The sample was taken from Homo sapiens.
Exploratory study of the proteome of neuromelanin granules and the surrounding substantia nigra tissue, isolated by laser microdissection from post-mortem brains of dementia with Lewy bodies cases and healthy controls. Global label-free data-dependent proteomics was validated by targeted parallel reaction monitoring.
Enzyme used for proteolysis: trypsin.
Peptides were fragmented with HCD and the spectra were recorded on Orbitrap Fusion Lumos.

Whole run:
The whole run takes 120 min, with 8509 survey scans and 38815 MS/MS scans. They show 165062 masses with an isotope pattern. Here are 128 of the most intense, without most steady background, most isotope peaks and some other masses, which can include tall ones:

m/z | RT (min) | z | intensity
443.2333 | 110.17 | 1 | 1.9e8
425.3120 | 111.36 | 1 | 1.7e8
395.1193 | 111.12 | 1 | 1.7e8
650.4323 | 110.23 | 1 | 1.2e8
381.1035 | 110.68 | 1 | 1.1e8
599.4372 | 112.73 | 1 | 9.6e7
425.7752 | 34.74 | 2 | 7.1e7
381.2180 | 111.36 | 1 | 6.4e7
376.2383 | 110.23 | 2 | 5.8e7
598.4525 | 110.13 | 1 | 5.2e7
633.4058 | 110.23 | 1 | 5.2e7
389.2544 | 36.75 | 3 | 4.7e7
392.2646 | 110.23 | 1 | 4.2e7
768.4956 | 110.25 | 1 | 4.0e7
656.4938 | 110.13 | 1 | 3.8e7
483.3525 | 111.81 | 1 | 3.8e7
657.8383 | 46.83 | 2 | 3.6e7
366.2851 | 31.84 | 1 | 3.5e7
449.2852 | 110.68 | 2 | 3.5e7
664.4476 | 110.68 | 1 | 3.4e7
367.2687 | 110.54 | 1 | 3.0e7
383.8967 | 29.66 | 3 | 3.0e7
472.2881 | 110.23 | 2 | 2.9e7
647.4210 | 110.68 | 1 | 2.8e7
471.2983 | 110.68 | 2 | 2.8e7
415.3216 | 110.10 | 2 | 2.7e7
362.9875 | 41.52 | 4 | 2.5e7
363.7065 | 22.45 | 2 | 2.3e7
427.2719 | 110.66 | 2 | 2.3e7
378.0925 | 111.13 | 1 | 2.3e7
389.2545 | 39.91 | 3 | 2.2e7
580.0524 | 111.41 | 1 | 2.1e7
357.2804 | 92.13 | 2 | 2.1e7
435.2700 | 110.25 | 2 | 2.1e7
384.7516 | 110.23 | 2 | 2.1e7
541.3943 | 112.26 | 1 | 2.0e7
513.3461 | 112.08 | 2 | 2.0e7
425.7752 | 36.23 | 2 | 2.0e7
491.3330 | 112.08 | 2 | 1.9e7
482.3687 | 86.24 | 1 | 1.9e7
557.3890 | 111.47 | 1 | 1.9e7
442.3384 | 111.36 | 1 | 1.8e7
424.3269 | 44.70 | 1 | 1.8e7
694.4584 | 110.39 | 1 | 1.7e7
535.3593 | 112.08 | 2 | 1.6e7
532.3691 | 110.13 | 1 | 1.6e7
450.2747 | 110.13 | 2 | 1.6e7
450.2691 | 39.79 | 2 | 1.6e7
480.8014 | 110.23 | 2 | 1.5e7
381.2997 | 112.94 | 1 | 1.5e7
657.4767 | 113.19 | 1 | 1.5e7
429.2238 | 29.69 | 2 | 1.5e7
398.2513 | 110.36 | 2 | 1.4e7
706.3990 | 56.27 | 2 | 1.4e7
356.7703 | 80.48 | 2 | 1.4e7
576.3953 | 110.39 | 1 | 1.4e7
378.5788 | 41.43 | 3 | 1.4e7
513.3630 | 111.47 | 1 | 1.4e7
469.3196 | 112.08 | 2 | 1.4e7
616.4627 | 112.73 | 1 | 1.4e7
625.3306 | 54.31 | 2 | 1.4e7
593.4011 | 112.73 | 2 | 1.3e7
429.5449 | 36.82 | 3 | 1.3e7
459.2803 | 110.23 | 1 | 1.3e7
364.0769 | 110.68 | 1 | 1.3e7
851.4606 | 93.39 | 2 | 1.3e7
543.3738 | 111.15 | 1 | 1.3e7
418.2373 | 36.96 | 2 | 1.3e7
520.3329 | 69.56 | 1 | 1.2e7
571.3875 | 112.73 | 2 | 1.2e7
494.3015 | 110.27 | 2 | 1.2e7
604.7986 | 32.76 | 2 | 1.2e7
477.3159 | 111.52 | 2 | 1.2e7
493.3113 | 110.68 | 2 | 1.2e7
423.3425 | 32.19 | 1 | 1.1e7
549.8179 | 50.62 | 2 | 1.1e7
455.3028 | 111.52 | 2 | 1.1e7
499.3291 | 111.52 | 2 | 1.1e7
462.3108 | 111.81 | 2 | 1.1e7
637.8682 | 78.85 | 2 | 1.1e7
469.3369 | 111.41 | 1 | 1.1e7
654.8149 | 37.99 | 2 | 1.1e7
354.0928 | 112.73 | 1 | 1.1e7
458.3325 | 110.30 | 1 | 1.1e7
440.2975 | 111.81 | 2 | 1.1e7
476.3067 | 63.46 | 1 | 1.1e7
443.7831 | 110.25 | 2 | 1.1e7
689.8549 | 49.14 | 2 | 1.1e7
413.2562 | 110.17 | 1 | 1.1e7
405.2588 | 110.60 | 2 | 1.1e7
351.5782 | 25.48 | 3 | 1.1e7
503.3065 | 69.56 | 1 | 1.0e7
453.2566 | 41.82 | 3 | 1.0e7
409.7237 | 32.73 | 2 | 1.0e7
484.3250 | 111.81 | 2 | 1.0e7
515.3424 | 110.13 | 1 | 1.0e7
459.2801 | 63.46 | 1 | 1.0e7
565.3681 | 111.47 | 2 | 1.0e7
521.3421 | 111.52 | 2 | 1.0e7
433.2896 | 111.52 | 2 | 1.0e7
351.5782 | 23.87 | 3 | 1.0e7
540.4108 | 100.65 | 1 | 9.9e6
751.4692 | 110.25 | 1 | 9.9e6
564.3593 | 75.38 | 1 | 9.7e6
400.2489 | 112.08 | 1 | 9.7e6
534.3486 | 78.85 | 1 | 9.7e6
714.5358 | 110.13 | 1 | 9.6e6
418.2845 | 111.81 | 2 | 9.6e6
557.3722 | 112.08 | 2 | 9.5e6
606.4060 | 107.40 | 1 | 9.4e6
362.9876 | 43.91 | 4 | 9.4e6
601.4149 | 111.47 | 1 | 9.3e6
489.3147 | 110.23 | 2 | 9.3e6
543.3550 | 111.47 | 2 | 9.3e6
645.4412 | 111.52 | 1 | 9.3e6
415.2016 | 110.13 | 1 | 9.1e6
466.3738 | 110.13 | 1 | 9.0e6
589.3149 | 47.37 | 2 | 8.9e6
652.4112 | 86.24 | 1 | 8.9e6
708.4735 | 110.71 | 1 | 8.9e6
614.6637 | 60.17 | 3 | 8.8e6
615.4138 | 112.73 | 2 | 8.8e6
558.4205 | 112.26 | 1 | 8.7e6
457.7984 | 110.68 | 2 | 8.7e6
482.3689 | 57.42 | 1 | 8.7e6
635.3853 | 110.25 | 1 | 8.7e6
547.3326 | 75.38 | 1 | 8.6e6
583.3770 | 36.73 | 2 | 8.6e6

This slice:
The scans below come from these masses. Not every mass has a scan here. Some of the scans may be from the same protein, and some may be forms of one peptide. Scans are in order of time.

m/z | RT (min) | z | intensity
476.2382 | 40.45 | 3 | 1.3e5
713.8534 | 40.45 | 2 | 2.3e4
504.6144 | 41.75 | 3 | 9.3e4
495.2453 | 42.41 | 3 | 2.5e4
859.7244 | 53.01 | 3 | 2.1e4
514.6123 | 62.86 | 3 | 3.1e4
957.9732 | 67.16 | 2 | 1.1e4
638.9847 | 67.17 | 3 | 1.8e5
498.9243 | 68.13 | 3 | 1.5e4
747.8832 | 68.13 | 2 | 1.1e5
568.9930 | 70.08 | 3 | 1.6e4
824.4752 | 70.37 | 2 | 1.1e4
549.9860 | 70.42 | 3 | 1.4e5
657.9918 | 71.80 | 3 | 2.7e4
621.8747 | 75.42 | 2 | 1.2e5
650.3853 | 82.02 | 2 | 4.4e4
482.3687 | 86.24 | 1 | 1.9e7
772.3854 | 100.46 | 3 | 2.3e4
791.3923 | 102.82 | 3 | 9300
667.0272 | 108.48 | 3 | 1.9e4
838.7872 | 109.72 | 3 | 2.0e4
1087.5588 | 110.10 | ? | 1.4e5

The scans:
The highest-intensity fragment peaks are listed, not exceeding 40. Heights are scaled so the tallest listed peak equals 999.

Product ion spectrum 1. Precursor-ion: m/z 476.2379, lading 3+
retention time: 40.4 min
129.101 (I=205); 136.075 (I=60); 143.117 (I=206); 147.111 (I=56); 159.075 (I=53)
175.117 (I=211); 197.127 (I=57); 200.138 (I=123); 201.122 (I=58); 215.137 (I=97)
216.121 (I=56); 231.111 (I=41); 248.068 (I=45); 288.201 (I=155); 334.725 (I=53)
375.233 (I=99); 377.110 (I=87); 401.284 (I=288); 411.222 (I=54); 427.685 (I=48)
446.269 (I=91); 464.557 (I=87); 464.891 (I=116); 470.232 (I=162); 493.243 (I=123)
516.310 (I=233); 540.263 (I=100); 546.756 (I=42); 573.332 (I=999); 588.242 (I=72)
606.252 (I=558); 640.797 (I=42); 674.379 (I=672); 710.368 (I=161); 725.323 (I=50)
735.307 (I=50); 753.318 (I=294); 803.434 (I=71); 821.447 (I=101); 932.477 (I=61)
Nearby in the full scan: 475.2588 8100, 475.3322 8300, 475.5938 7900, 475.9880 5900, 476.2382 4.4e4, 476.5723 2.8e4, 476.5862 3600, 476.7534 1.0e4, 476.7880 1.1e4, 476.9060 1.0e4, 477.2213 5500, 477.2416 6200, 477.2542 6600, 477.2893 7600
First choice: KTSC[Carbamidomethyl]EFTGDILR
Certainty: 99%
Close rivals: nothing close
Protein: V-type proton ATPase subunit B, brain isoform (ATP6V1B2, P21281)
Labelled peaks: y1 (175.117), y2 (288.201), y3 (401.284), y4 (516.310), y5 (573.332), y6 (674.379), y7 (821.447), y7 2+ (411.222), b5 (606.252), b6 (753.318), b7 2+ (427.685), y7-H2O (803.434), y8-H2O (932.477), y9-H2O 2+ (546.756), y11-H2O 2+ (640.797), b5-H2O (588.242), b6-H2O (735.307), a6 (725.323), prec-H2O 3+ (470.232), int TG (159.075), int SC[Carbamidomethyl] (248.068), int SC[Carbamidomethyl]E (377.110)

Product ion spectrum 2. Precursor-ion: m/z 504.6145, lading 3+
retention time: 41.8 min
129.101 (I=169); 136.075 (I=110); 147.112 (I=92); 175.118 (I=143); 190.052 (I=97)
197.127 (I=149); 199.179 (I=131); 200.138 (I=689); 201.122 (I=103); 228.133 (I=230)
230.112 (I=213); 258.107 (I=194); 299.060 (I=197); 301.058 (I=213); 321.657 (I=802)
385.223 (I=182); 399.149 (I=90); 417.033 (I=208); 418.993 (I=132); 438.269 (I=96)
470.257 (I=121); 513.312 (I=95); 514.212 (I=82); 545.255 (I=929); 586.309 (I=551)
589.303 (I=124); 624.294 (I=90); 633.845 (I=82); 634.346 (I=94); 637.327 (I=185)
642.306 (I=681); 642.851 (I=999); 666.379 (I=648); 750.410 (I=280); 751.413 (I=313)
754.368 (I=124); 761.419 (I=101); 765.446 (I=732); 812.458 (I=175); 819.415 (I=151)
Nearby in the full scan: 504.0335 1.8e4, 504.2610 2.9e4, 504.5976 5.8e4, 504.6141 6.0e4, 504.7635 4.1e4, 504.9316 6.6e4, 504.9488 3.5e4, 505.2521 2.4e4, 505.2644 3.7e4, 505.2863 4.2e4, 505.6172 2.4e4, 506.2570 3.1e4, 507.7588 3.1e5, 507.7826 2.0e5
First choice: [Carbamidomethyl]-GLLSSLDHTSIRR
Certainty: 30%
Close rivals: nothing close
Protein: Cytochrome c1, heme protein, mitochondrial (CYC1, P08574), if the peptide is right
Labelled peaks: y1 (175.118), y6 2+ (385.223), y10 2+ (586.309), y11 2+ (642.851), b2 (228.133), y11-H2O 2+ (633.845), a2 (200.138), y11-H2O 2+ M+1 (634.346)

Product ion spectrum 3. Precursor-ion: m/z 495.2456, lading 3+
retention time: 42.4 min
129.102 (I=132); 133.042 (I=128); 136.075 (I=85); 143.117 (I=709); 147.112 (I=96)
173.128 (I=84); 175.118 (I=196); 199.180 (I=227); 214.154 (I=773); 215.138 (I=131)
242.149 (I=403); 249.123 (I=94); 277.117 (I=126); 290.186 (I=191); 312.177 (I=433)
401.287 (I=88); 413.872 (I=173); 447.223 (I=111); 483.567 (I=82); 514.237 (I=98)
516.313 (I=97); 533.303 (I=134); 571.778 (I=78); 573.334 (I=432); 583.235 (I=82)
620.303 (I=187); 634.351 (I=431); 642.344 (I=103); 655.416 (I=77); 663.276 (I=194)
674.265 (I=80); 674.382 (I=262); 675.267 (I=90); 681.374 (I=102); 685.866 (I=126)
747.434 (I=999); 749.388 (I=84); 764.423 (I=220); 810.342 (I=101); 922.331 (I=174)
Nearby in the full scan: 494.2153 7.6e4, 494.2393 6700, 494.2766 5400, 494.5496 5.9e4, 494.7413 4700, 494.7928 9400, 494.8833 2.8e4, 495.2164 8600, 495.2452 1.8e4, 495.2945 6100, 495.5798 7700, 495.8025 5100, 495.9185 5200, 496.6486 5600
First choice: KTSC[Carbamidomethyl]E[Carbamidomethyl]FTGDILR
Certainty: 35%
Close rivals: [Carbamidomethyl]-KTSC[Carbamidomethyl]EFTGDILR [5%]
Too few site-determining ions to place the modification firmly.
Protein: V-type proton ATPase subunit B, brain isoform (ATP6V1B2, P21281), if the peptide is right
Labelled peaks, taking the likeliest candidate: y1 (175.118), y3 (401.287), y4 (516.313), y5 (573.334), y6 (674.382), b5 (663.276), b6 (810.342), Imm-C(cam) (133.042)

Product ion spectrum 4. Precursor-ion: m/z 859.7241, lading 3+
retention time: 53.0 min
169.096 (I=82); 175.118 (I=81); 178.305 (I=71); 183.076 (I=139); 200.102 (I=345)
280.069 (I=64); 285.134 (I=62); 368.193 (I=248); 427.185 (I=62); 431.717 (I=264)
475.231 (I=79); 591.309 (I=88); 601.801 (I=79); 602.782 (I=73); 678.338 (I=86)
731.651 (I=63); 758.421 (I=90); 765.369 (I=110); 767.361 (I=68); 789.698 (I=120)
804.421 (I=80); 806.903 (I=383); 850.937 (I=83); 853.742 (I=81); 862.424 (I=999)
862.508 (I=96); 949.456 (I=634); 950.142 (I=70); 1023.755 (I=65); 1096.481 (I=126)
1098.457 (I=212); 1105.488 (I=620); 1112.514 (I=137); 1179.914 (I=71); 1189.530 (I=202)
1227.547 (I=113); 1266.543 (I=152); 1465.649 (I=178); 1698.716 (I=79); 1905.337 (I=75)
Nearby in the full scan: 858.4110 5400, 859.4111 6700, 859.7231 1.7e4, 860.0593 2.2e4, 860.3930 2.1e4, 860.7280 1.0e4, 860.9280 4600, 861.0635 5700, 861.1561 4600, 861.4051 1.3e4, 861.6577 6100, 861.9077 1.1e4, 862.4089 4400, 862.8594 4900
First choice: AQPAPPELNSESEDYSPSSSETVR
Certainty: 90%
Close rivals: nothing close
Protein: Serine/threonine-protein kinase DCLK1 (DCLK1, O15075)
Labelled peaks: y1 (175.118), y5 (591.309), y6 (678.338), y7 (765.369), y8 (862.424), y8 2+ (431.717), y9 (949.456), y9 2+ (475.231), y10 (1112.514), y11 (1227.547), y20 2+ (1105.488), y22 2+ (1189.530), b2 (200.102), b4 (368.193), b8 (804.421), b14 (1465.649), y20-H2O 2+ (1096.481), b2-NH3 (183.076), b16-NH3 (1698.716), int PA (169.096)

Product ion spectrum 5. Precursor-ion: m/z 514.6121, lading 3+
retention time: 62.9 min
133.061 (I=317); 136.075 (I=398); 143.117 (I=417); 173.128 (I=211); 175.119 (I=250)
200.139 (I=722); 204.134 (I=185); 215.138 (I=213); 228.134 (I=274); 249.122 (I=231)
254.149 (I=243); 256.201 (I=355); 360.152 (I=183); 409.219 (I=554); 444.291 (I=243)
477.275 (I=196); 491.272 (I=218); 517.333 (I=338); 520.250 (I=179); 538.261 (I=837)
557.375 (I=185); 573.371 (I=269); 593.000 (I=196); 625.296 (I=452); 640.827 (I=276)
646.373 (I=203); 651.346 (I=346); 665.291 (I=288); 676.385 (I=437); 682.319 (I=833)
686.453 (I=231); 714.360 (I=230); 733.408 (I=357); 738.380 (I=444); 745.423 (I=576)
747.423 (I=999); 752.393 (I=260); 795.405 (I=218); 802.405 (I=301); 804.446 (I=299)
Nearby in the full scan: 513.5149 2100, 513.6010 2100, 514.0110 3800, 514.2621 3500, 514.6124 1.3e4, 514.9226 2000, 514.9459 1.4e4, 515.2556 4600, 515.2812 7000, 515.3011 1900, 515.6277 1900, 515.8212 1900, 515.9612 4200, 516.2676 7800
First choice: unassigned

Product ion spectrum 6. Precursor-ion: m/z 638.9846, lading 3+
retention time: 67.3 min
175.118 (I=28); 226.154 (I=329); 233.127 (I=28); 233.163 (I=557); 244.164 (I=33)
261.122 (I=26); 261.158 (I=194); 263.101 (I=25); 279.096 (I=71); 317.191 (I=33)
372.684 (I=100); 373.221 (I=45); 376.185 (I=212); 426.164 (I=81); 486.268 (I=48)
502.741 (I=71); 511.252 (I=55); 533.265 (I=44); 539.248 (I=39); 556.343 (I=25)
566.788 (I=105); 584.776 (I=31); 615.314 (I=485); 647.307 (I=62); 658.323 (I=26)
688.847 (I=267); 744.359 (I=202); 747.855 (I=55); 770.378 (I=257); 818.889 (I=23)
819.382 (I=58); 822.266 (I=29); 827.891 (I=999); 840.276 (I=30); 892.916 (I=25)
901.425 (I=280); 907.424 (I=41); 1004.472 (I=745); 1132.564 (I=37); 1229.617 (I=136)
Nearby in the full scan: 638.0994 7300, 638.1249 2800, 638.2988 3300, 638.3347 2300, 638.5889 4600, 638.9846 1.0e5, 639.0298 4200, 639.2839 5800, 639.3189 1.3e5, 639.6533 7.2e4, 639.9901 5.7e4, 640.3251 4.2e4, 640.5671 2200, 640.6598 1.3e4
First choice: LFDYFPKPYPNSEAAR
Certainty: 99%
Close rivals: nothing close
Protein: Cytochrome c1, heme protein, mitochondrial (CYC1, P08574)
Labelled peaks: y1 (175.118), y3 (317.191), y5 (533.265), y6 (647.307), y7 (744.359), y7 2+ (372.684), y8 (907.424), y9 (1004.472), y9 2+ (502.741), y10 (1132.564), y10 2+ (566.788), y11 (1229.617), y11 2+ (615.314), y12 2+ (688.847), y13 2+ (770.378), y14 2+ (827.891), y15 2+ (901.425), b2 (261.158), b3 (376.185), b4 (539.248), y14-H2O 2+ (818.889), y14-NH3 2+ (819.382), y15-NH3 2+ (892.916), a2 (233.163), a4 (511.252), int PK (226.154), int PY-CO (233.127), int PY (261.122), int FD (263.101), int DY (279.096), int FPK (373.221), int FDY (426.164), int PKPY (486.268)

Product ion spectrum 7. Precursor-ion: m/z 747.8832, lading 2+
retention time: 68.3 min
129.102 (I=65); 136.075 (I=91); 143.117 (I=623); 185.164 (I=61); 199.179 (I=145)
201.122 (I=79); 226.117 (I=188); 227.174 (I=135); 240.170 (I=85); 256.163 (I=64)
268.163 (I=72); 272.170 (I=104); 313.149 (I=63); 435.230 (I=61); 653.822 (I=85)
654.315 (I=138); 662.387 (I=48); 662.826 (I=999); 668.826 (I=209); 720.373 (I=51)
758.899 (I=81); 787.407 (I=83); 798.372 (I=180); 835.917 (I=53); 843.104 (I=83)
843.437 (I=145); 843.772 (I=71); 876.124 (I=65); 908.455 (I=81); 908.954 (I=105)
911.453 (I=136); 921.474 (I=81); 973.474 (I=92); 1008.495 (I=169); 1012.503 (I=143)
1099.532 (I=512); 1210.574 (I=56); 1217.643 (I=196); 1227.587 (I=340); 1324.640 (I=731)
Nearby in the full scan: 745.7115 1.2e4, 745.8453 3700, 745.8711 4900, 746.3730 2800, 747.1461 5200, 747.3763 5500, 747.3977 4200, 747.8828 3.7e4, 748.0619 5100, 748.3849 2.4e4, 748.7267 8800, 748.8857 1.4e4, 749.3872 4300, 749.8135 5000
First choice: [Carbamidomethyl]-IPQSTLSEFYPR
Certainty: 85%
Close rivals: nothing close
Protein: V-type proton ATPase subunit B, brain isoform (ATP6V1B2, P21281)
Labelled peaks: y2 (272.170), y3 (435.230), y6 (798.372), y7 (911.453), y8 (1012.503), y9 (1099.532), y10 (1227.587), y11 (1324.640), y11 2+ (662.826), b2 (268.163), y10-NH3 (1210.574), y11-H2O 2+ (653.822), y11-NH3 2+ (654.315), a1 (143.117), a2 (240.170), int LS (201.122), int PQ (226.117), int PQS (313.149), Imm-Y (136.075)

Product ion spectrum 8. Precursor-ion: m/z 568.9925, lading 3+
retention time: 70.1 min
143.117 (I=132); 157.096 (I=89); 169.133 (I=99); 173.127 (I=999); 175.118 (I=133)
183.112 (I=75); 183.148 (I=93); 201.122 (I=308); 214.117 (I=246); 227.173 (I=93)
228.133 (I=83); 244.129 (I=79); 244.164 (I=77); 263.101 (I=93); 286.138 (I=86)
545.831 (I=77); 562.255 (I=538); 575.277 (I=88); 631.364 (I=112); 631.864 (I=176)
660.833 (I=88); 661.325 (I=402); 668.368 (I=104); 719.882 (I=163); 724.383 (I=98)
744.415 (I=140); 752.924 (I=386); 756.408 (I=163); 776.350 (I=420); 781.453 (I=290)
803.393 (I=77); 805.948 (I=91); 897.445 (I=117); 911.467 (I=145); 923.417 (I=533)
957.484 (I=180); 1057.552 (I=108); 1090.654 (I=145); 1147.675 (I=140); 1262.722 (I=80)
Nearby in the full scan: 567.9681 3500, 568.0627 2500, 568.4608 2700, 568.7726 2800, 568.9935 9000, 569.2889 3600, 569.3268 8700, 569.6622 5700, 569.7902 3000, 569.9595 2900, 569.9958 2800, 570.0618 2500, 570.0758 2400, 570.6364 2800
First choice: TVSGVNGPLVILDH[Carbamidomethyl]VK
Certainty: 30%
Close rivals: TVSGVNGPLVILD[Carbamidomethyl]HVK [10%]
Too few site-determining ions to place the modification firmly.
Protein: V-type proton ATPase subunit B, brain isoform (ATP6V1B2, P21281), if the peptide is right
Labelled peaks, taking the likeliest candidate: y5 (668.368), y6 (781.453), y9 (1090.654), y9 2+ (545.831), y10 (1147.675), y11 2+ (631.364), y14 2+ (752.924), b2 (201.122), y14-NH3 2+ (744.415), b2-H2O (183.112), a2 (173.127), int VSG (244.129)

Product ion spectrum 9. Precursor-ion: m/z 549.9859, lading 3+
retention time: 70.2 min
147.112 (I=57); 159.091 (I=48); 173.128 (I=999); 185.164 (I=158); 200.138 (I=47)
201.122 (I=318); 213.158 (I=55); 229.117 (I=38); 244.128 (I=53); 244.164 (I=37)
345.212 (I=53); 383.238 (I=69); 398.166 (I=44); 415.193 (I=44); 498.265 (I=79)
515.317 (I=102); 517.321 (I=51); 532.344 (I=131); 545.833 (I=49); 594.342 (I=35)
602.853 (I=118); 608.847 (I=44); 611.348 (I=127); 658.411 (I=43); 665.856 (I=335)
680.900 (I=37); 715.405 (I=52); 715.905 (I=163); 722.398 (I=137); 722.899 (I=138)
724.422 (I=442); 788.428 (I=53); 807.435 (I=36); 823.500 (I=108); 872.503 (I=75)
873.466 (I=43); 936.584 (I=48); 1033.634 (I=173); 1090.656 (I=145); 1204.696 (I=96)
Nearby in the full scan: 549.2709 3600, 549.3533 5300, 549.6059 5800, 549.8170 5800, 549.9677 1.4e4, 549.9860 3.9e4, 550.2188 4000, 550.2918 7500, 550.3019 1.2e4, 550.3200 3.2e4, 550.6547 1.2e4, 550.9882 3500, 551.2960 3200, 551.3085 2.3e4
First choice: TVSGVNGPLVILDHVK
Certainty: 99%
Close rivals: nothing close
Protein: V-type proton ATPase subunit B, brain isoform (ATP6V1B2, P21281)
Labelled peaks: y1 (147.112), y3 (383.238), y4 (498.265), y5 (611.348), y7 (823.500), y8 (936.584), y9 (1033.634), y9 2+ (517.321), y10 (1090.656), y10 2+ (545.833), y11 (1204.696), y11 2+ (602.853), y13 2+ (680.900), b2 (201.122), y11-NH3 2+ (594.342), y14-H2O 2+ (715.405), y14-NH3 2+ (715.905), b9-H2O (807.435), a2 (173.128), int LV-CO (185.164), int LV (213.158), int LD (229.117), int VSG (244.128)

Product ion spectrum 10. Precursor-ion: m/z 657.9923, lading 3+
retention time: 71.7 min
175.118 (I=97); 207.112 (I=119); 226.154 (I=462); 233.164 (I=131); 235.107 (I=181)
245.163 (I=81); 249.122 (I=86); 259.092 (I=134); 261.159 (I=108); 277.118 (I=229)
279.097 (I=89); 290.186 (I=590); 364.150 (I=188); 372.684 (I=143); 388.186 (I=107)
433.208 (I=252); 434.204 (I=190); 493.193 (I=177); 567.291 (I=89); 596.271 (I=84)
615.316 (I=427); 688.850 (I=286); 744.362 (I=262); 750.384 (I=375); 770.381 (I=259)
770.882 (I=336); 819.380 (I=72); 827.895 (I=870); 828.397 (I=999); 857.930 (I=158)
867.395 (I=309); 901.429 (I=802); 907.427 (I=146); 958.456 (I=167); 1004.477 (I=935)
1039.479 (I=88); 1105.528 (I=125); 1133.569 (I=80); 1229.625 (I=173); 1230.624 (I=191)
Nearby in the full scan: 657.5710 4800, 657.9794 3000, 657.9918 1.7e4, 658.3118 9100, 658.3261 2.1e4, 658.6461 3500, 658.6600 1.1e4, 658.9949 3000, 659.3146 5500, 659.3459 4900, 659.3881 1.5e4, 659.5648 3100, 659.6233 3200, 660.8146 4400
Compared with scan 6, this peptide measures about 57.02 Da heavier. Recurring here: that scan's y8, y9, y11, y11 2+, y12 2+, y13 2+, y14 2+ and y15 2+. Moved by the same mass: that scan's b3 to 433.208, b4 to 596.271.
First choice: [Carbamidomethyl]-LFDYFPKPYPNSEAAR
Certainty: 75%
Close rivals: nothing close
Protein: Cytochrome c1, heme protein, mitochondrial (CYC1, P08574), if the peptide is right
Labelled peaks: y1 (175.118), y7 (744.362), y7 2+ (372.684), y8 (907.427), y9 (1004.477), y11 (1229.625), y11 2+ (615.316), y12 2+ (688.850), y13 2+ (770.381), y14 2+ (827.895), y15 2+ (901.429), b3 (433.208), b4 (596.271), b13 2+ (828.397), b13-H2O 2+ (819.380), a2 (290.186), int PK (226.154), int DY (279.097), y13 2+ M+1 (770.882), y11 M+1 (1230.624)

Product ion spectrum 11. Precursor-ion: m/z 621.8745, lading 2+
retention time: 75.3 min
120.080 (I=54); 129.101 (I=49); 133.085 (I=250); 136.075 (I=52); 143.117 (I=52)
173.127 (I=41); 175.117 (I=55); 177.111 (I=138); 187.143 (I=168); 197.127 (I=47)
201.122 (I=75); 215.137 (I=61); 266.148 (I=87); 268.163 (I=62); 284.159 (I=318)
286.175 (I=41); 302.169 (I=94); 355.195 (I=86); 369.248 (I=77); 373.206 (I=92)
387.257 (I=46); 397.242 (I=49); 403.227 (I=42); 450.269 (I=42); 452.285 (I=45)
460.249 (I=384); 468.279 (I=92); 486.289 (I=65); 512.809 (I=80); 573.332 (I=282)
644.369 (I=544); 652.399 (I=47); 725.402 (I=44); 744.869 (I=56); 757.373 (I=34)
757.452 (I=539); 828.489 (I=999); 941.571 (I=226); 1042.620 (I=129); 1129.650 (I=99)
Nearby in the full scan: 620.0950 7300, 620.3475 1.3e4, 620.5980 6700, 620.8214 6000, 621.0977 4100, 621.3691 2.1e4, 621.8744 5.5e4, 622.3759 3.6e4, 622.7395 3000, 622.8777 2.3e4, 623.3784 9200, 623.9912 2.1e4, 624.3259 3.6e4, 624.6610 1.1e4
First choice: LSTIALALGVER
Certainty: 99%
Close rivals: nothing close
Protein: Serine/threonine-protein phosphatase 2A 65 kDa regulatory subunit A alpha isoform (PPP2R1A, P30153) (or a close relative)
Labelled peaks: y1 (175.117), y3 (403.227), y4 (460.249), y5 (573.332), y6 (644.369), y7 (757.452), y8 (828.489), y9 (941.571), y10 (1042.620), y11 (1129.650), b2 (201.122), b3 (302.169), b5 (486.289), y10-H2O 2+ (512.809), b3-H2O (284.159), b4-H2O (397.242), b5-H2O (468.279), b7-H2O (652.399), a2 (173.127), int TI-CO (187.143), int TI-H2O (197.127), int TI (215.137), int TIA-H2O (268.163), int TIA (286.175), int IALA (369.248), int STIA (373.206)

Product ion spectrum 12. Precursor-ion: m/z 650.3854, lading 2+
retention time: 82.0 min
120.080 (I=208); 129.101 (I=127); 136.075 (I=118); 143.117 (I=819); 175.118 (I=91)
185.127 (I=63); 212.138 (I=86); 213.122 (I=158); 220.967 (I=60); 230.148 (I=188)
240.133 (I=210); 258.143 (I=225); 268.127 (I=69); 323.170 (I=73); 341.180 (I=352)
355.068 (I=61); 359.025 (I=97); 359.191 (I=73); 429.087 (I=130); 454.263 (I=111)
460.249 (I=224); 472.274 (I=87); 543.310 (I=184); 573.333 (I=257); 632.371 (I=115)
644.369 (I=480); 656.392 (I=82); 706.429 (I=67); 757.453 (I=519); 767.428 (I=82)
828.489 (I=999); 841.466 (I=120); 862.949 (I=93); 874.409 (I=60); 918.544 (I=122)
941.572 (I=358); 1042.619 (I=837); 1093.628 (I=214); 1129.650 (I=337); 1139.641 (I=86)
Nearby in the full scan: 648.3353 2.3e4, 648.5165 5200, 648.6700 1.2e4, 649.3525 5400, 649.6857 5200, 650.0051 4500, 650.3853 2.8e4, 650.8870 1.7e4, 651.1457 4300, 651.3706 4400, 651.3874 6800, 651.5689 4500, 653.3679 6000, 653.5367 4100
Against scan 11, this peptide measures about 57.02 Da heavier. Shared peaks include that scan's y4, y5, y6, y7, y8, y9, y10 and y11. Shifted by that mass: scan 11's b2 to 258.143, b3 to 359.191, b5 to 543.310.
First choice: [Carbamidomethyl]-LSTIALALGVER
Certainty: 85%
Close rivals: nothing close
Protein: Serine/threonine-protein phosphatase 2A 65 kDa regulatory subunit A alpha isoform (PPP2R1A, P30153) (or a close relative)
Labelled peaks: y1 (175.118), y4 (460.249), y5 (573.333), y6 (644.369), y7 (757.453), y8 (828.489), y9 (941.572), y10 (1042.619), y11 (1129.650), b2 (258.143), b3 (359.191), b4 (472.274), b5 (543.310), b6 (656.392), b2-H2O (240.133), b3-H2O (341.180), b4-H2O (454.263), a1 (143.117), a2 (230.148), int IA (185.127)

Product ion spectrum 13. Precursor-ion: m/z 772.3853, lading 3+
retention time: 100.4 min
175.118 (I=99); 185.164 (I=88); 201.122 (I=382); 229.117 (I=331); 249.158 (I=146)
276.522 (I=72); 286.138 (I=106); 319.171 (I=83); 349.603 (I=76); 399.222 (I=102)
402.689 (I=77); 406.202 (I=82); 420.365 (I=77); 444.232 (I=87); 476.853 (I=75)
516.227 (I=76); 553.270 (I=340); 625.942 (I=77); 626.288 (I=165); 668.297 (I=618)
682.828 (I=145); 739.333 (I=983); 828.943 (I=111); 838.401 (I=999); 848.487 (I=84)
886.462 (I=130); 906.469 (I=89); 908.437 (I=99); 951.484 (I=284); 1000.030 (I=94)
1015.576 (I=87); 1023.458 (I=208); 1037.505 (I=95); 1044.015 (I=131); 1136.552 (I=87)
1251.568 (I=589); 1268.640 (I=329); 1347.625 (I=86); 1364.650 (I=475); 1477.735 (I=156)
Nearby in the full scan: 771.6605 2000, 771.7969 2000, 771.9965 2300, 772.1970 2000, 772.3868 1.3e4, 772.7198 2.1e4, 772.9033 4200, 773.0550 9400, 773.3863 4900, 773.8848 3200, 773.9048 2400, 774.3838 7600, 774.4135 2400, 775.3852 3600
First choice: DIADTYKVETDIIVADFSSGR
Certainty: 99%
Close rivals: nothing close
Protein: Inactive hydroxysteroid dehydrogenase-like protein 1 (HSDL1, Q3SXM5)
Labelled peaks: y1 (175.118), y3 (319.171), y4 (406.202), y5 (553.270), y6 (668.297), y7 (739.333), y8 (838.401), y9 (951.484), y19 2+ (1044.015), b2 (229.117), b5 (516.227), b10 (1136.552), b11 (1251.568), b11 2+ (626.288), b12 (1364.650), b12 2+ (682.828), b13 (1477.735), b12-NH3 (1347.625), a2 (201.122), int VAD (286.138), int IVAD (399.222)

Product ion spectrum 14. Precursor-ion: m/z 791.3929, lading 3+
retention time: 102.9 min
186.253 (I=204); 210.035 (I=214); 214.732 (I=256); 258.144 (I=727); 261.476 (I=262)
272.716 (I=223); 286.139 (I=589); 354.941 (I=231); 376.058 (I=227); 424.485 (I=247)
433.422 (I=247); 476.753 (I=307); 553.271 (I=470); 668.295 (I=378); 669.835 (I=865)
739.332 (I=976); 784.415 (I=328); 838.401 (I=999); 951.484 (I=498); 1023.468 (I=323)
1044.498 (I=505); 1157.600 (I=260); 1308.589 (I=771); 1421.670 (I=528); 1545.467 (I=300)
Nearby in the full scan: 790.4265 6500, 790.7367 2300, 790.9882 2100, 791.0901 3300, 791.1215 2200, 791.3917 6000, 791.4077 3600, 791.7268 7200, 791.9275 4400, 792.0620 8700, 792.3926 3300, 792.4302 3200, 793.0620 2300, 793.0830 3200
First choice: [Carbamidomethyl]-DIADTYKVETDIIVADFSSGR
Certainty: 25%
Close rivals: D[Carbamidomethyl]IADTYKVETDIIVADFSSGR [10%]
Too few site-determining ions to place the modification firmly.
Protein: Inactive hydroxysteroid dehydrogenase-like protein 1 (HSDL1, Q3SXM5), if the peptide is right
Labelled peaks, taking the likeliest candidate: y5 (553.271), y6 (668.295), y7 (739.332), y8 (838.401), y9 (951.484), b2 (286.139), b11 (1308.589), b12 (1421.670), a2 (258.144)

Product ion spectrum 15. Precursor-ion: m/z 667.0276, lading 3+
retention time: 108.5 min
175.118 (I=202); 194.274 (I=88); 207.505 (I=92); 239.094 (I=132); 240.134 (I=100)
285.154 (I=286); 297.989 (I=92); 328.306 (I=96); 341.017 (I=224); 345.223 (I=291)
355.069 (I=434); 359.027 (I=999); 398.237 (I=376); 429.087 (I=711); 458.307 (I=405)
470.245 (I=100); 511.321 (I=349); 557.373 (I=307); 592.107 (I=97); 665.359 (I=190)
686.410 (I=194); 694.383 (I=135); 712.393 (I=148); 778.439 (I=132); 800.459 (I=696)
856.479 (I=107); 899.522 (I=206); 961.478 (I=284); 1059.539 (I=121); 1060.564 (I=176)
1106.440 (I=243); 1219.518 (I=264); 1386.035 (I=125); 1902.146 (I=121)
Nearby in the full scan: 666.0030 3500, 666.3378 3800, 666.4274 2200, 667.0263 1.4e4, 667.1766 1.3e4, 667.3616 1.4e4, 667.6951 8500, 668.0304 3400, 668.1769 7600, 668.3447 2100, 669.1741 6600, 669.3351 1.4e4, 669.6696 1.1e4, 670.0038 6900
First choice: [Carbamidomethyl]-LNIISNLDC[Carbamidomethyl]VNEVIGIR
Certainty: 75%
Close rivals: nothing close
Protein: Serine/threonine-protein phosphatase 2A 65 kDa regulatory subunit A alpha isoform (PPP2R1A, P30153) (or a close relative), if the peptide is right
Labelled peaks: y1 (175.118), y3 (345.223), y4 (458.307), y5 (557.373), y6 (686.410), y7 (800.459), y8 (899.522), b2 (285.154), b3 (398.237), b4 (511.321), b6 (712.393), b6-H2O (694.383)

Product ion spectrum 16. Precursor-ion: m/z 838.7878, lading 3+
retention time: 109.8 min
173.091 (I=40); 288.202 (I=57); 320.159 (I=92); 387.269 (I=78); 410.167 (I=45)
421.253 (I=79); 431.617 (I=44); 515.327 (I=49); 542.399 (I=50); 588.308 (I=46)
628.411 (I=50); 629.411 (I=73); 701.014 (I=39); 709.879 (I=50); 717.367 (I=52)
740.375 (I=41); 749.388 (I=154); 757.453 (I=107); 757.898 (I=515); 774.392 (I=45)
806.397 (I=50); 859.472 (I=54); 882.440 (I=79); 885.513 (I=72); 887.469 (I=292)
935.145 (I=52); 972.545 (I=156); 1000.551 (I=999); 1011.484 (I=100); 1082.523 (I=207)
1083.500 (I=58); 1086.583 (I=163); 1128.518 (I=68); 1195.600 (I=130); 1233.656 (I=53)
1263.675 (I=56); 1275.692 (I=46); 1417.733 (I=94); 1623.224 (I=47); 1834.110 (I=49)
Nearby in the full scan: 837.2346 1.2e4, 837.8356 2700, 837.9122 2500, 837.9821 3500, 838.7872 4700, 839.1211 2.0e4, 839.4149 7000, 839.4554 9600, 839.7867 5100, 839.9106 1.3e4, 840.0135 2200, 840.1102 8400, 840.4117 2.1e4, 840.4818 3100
First choice: [Gln->pyro-Glu]-QQLNIHGLLPPSFNSQEIQVLR
Certainty: 99%
Close rivals: nothing close
Protein: NADP-dependent malic enzyme (ME1, P48163)
Labelled peaks: y2 (288.202), y3 (387.269), y4 (515.327), y5 (628.411), y6 (757.453), y7 (885.513), y8 (972.545), y9 (1086.583), y10 (1233.656), y12 (1417.733), y13 2+ (757.898), b6 (717.367), b7 (774.392), b8 (887.469), b9 (1000.551), y13-NH3 2+ (749.388), b12-H2O (1263.675), a8 (859.472), int IHGL (421.253)

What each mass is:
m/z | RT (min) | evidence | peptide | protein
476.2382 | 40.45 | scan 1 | KTSC[Carbamidomethyl]EFTGDILR | ATP6V1B2
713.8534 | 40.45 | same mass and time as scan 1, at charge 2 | KTSC[Carbamidomethyl]EFTGDILR | ATP6V1B2
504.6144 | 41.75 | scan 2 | [Carbamidomethyl]-GLLSSLDHTSIRR (only a guess) | CYC1, if the peptide is right
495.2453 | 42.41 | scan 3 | KTSC[Carbamidomethyl]E[Carbamidomethyl]FTGDILR (only a guess) | ATP6V1B2, if the peptide is right
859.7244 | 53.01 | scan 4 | AQPAPPELNSESEDYSPSSSETVR | DCLK1
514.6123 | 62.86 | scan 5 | unlabelled | -
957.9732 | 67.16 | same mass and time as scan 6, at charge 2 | LFDYFPKPYPNSEAAR | CYC1
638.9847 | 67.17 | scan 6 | LFDYFPKPYPNSEAAR | CYC1
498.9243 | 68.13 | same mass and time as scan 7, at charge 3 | [Carbamidomethyl]-IPQSTLSEFYPR | ATP6V1B2
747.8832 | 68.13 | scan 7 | [Carbamidomethyl]-IPQSTLSEFYPR | ATP6V1B2
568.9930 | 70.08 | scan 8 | TVSGVNGPLVILDH[Carbamidomethyl]VK (only a guess) | ATP6V1B2, if the peptide is right
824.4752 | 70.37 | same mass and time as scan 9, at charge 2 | TVSGVNGPLVILDHVK | ATP6V1B2
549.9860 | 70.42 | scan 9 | TVSGVNGPLVILDHVK | ATP6V1B2
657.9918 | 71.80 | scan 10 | [Carbamidomethyl]-LFDYFPKPYPNSEAAR (uncertain) | CYC1, if the peptide is right
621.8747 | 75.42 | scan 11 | LSTIALALGVER | PPP2R1A (or a close relative)
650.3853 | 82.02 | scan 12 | [Carbamidomethyl]-LSTIALALGVER | PPP2R1A (or a close relative)
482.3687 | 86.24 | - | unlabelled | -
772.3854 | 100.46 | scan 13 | DIADTYKVETDIIVADFSSGR | HSDL1
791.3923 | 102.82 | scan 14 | [Carbamidomethyl]-DIADTYKVETDIIVADFSSGR (only a guess) | HSDL1, if the peptide is right
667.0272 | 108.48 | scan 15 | [Carbamidomethyl]-LNIISNLDC[Carbamidomethyl]VNEVIGIR (uncertain) | PPP2R1A (or a close relative), if the peptide is right
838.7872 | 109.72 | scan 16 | [Gln->pyro-Glu]-QQLNIHGLLPPSFNSQEIQVLR | ME1
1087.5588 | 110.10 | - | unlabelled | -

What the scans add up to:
- Scans 1, 7 and 9: 3 peptides of V-type proton ATPase subunit B, brain isoform (ATP6V1B2, P21281). These scans cover residues 49-64, 109-120 and 495-506 of its 511 residues. Scans 3 and 8 may belong here too.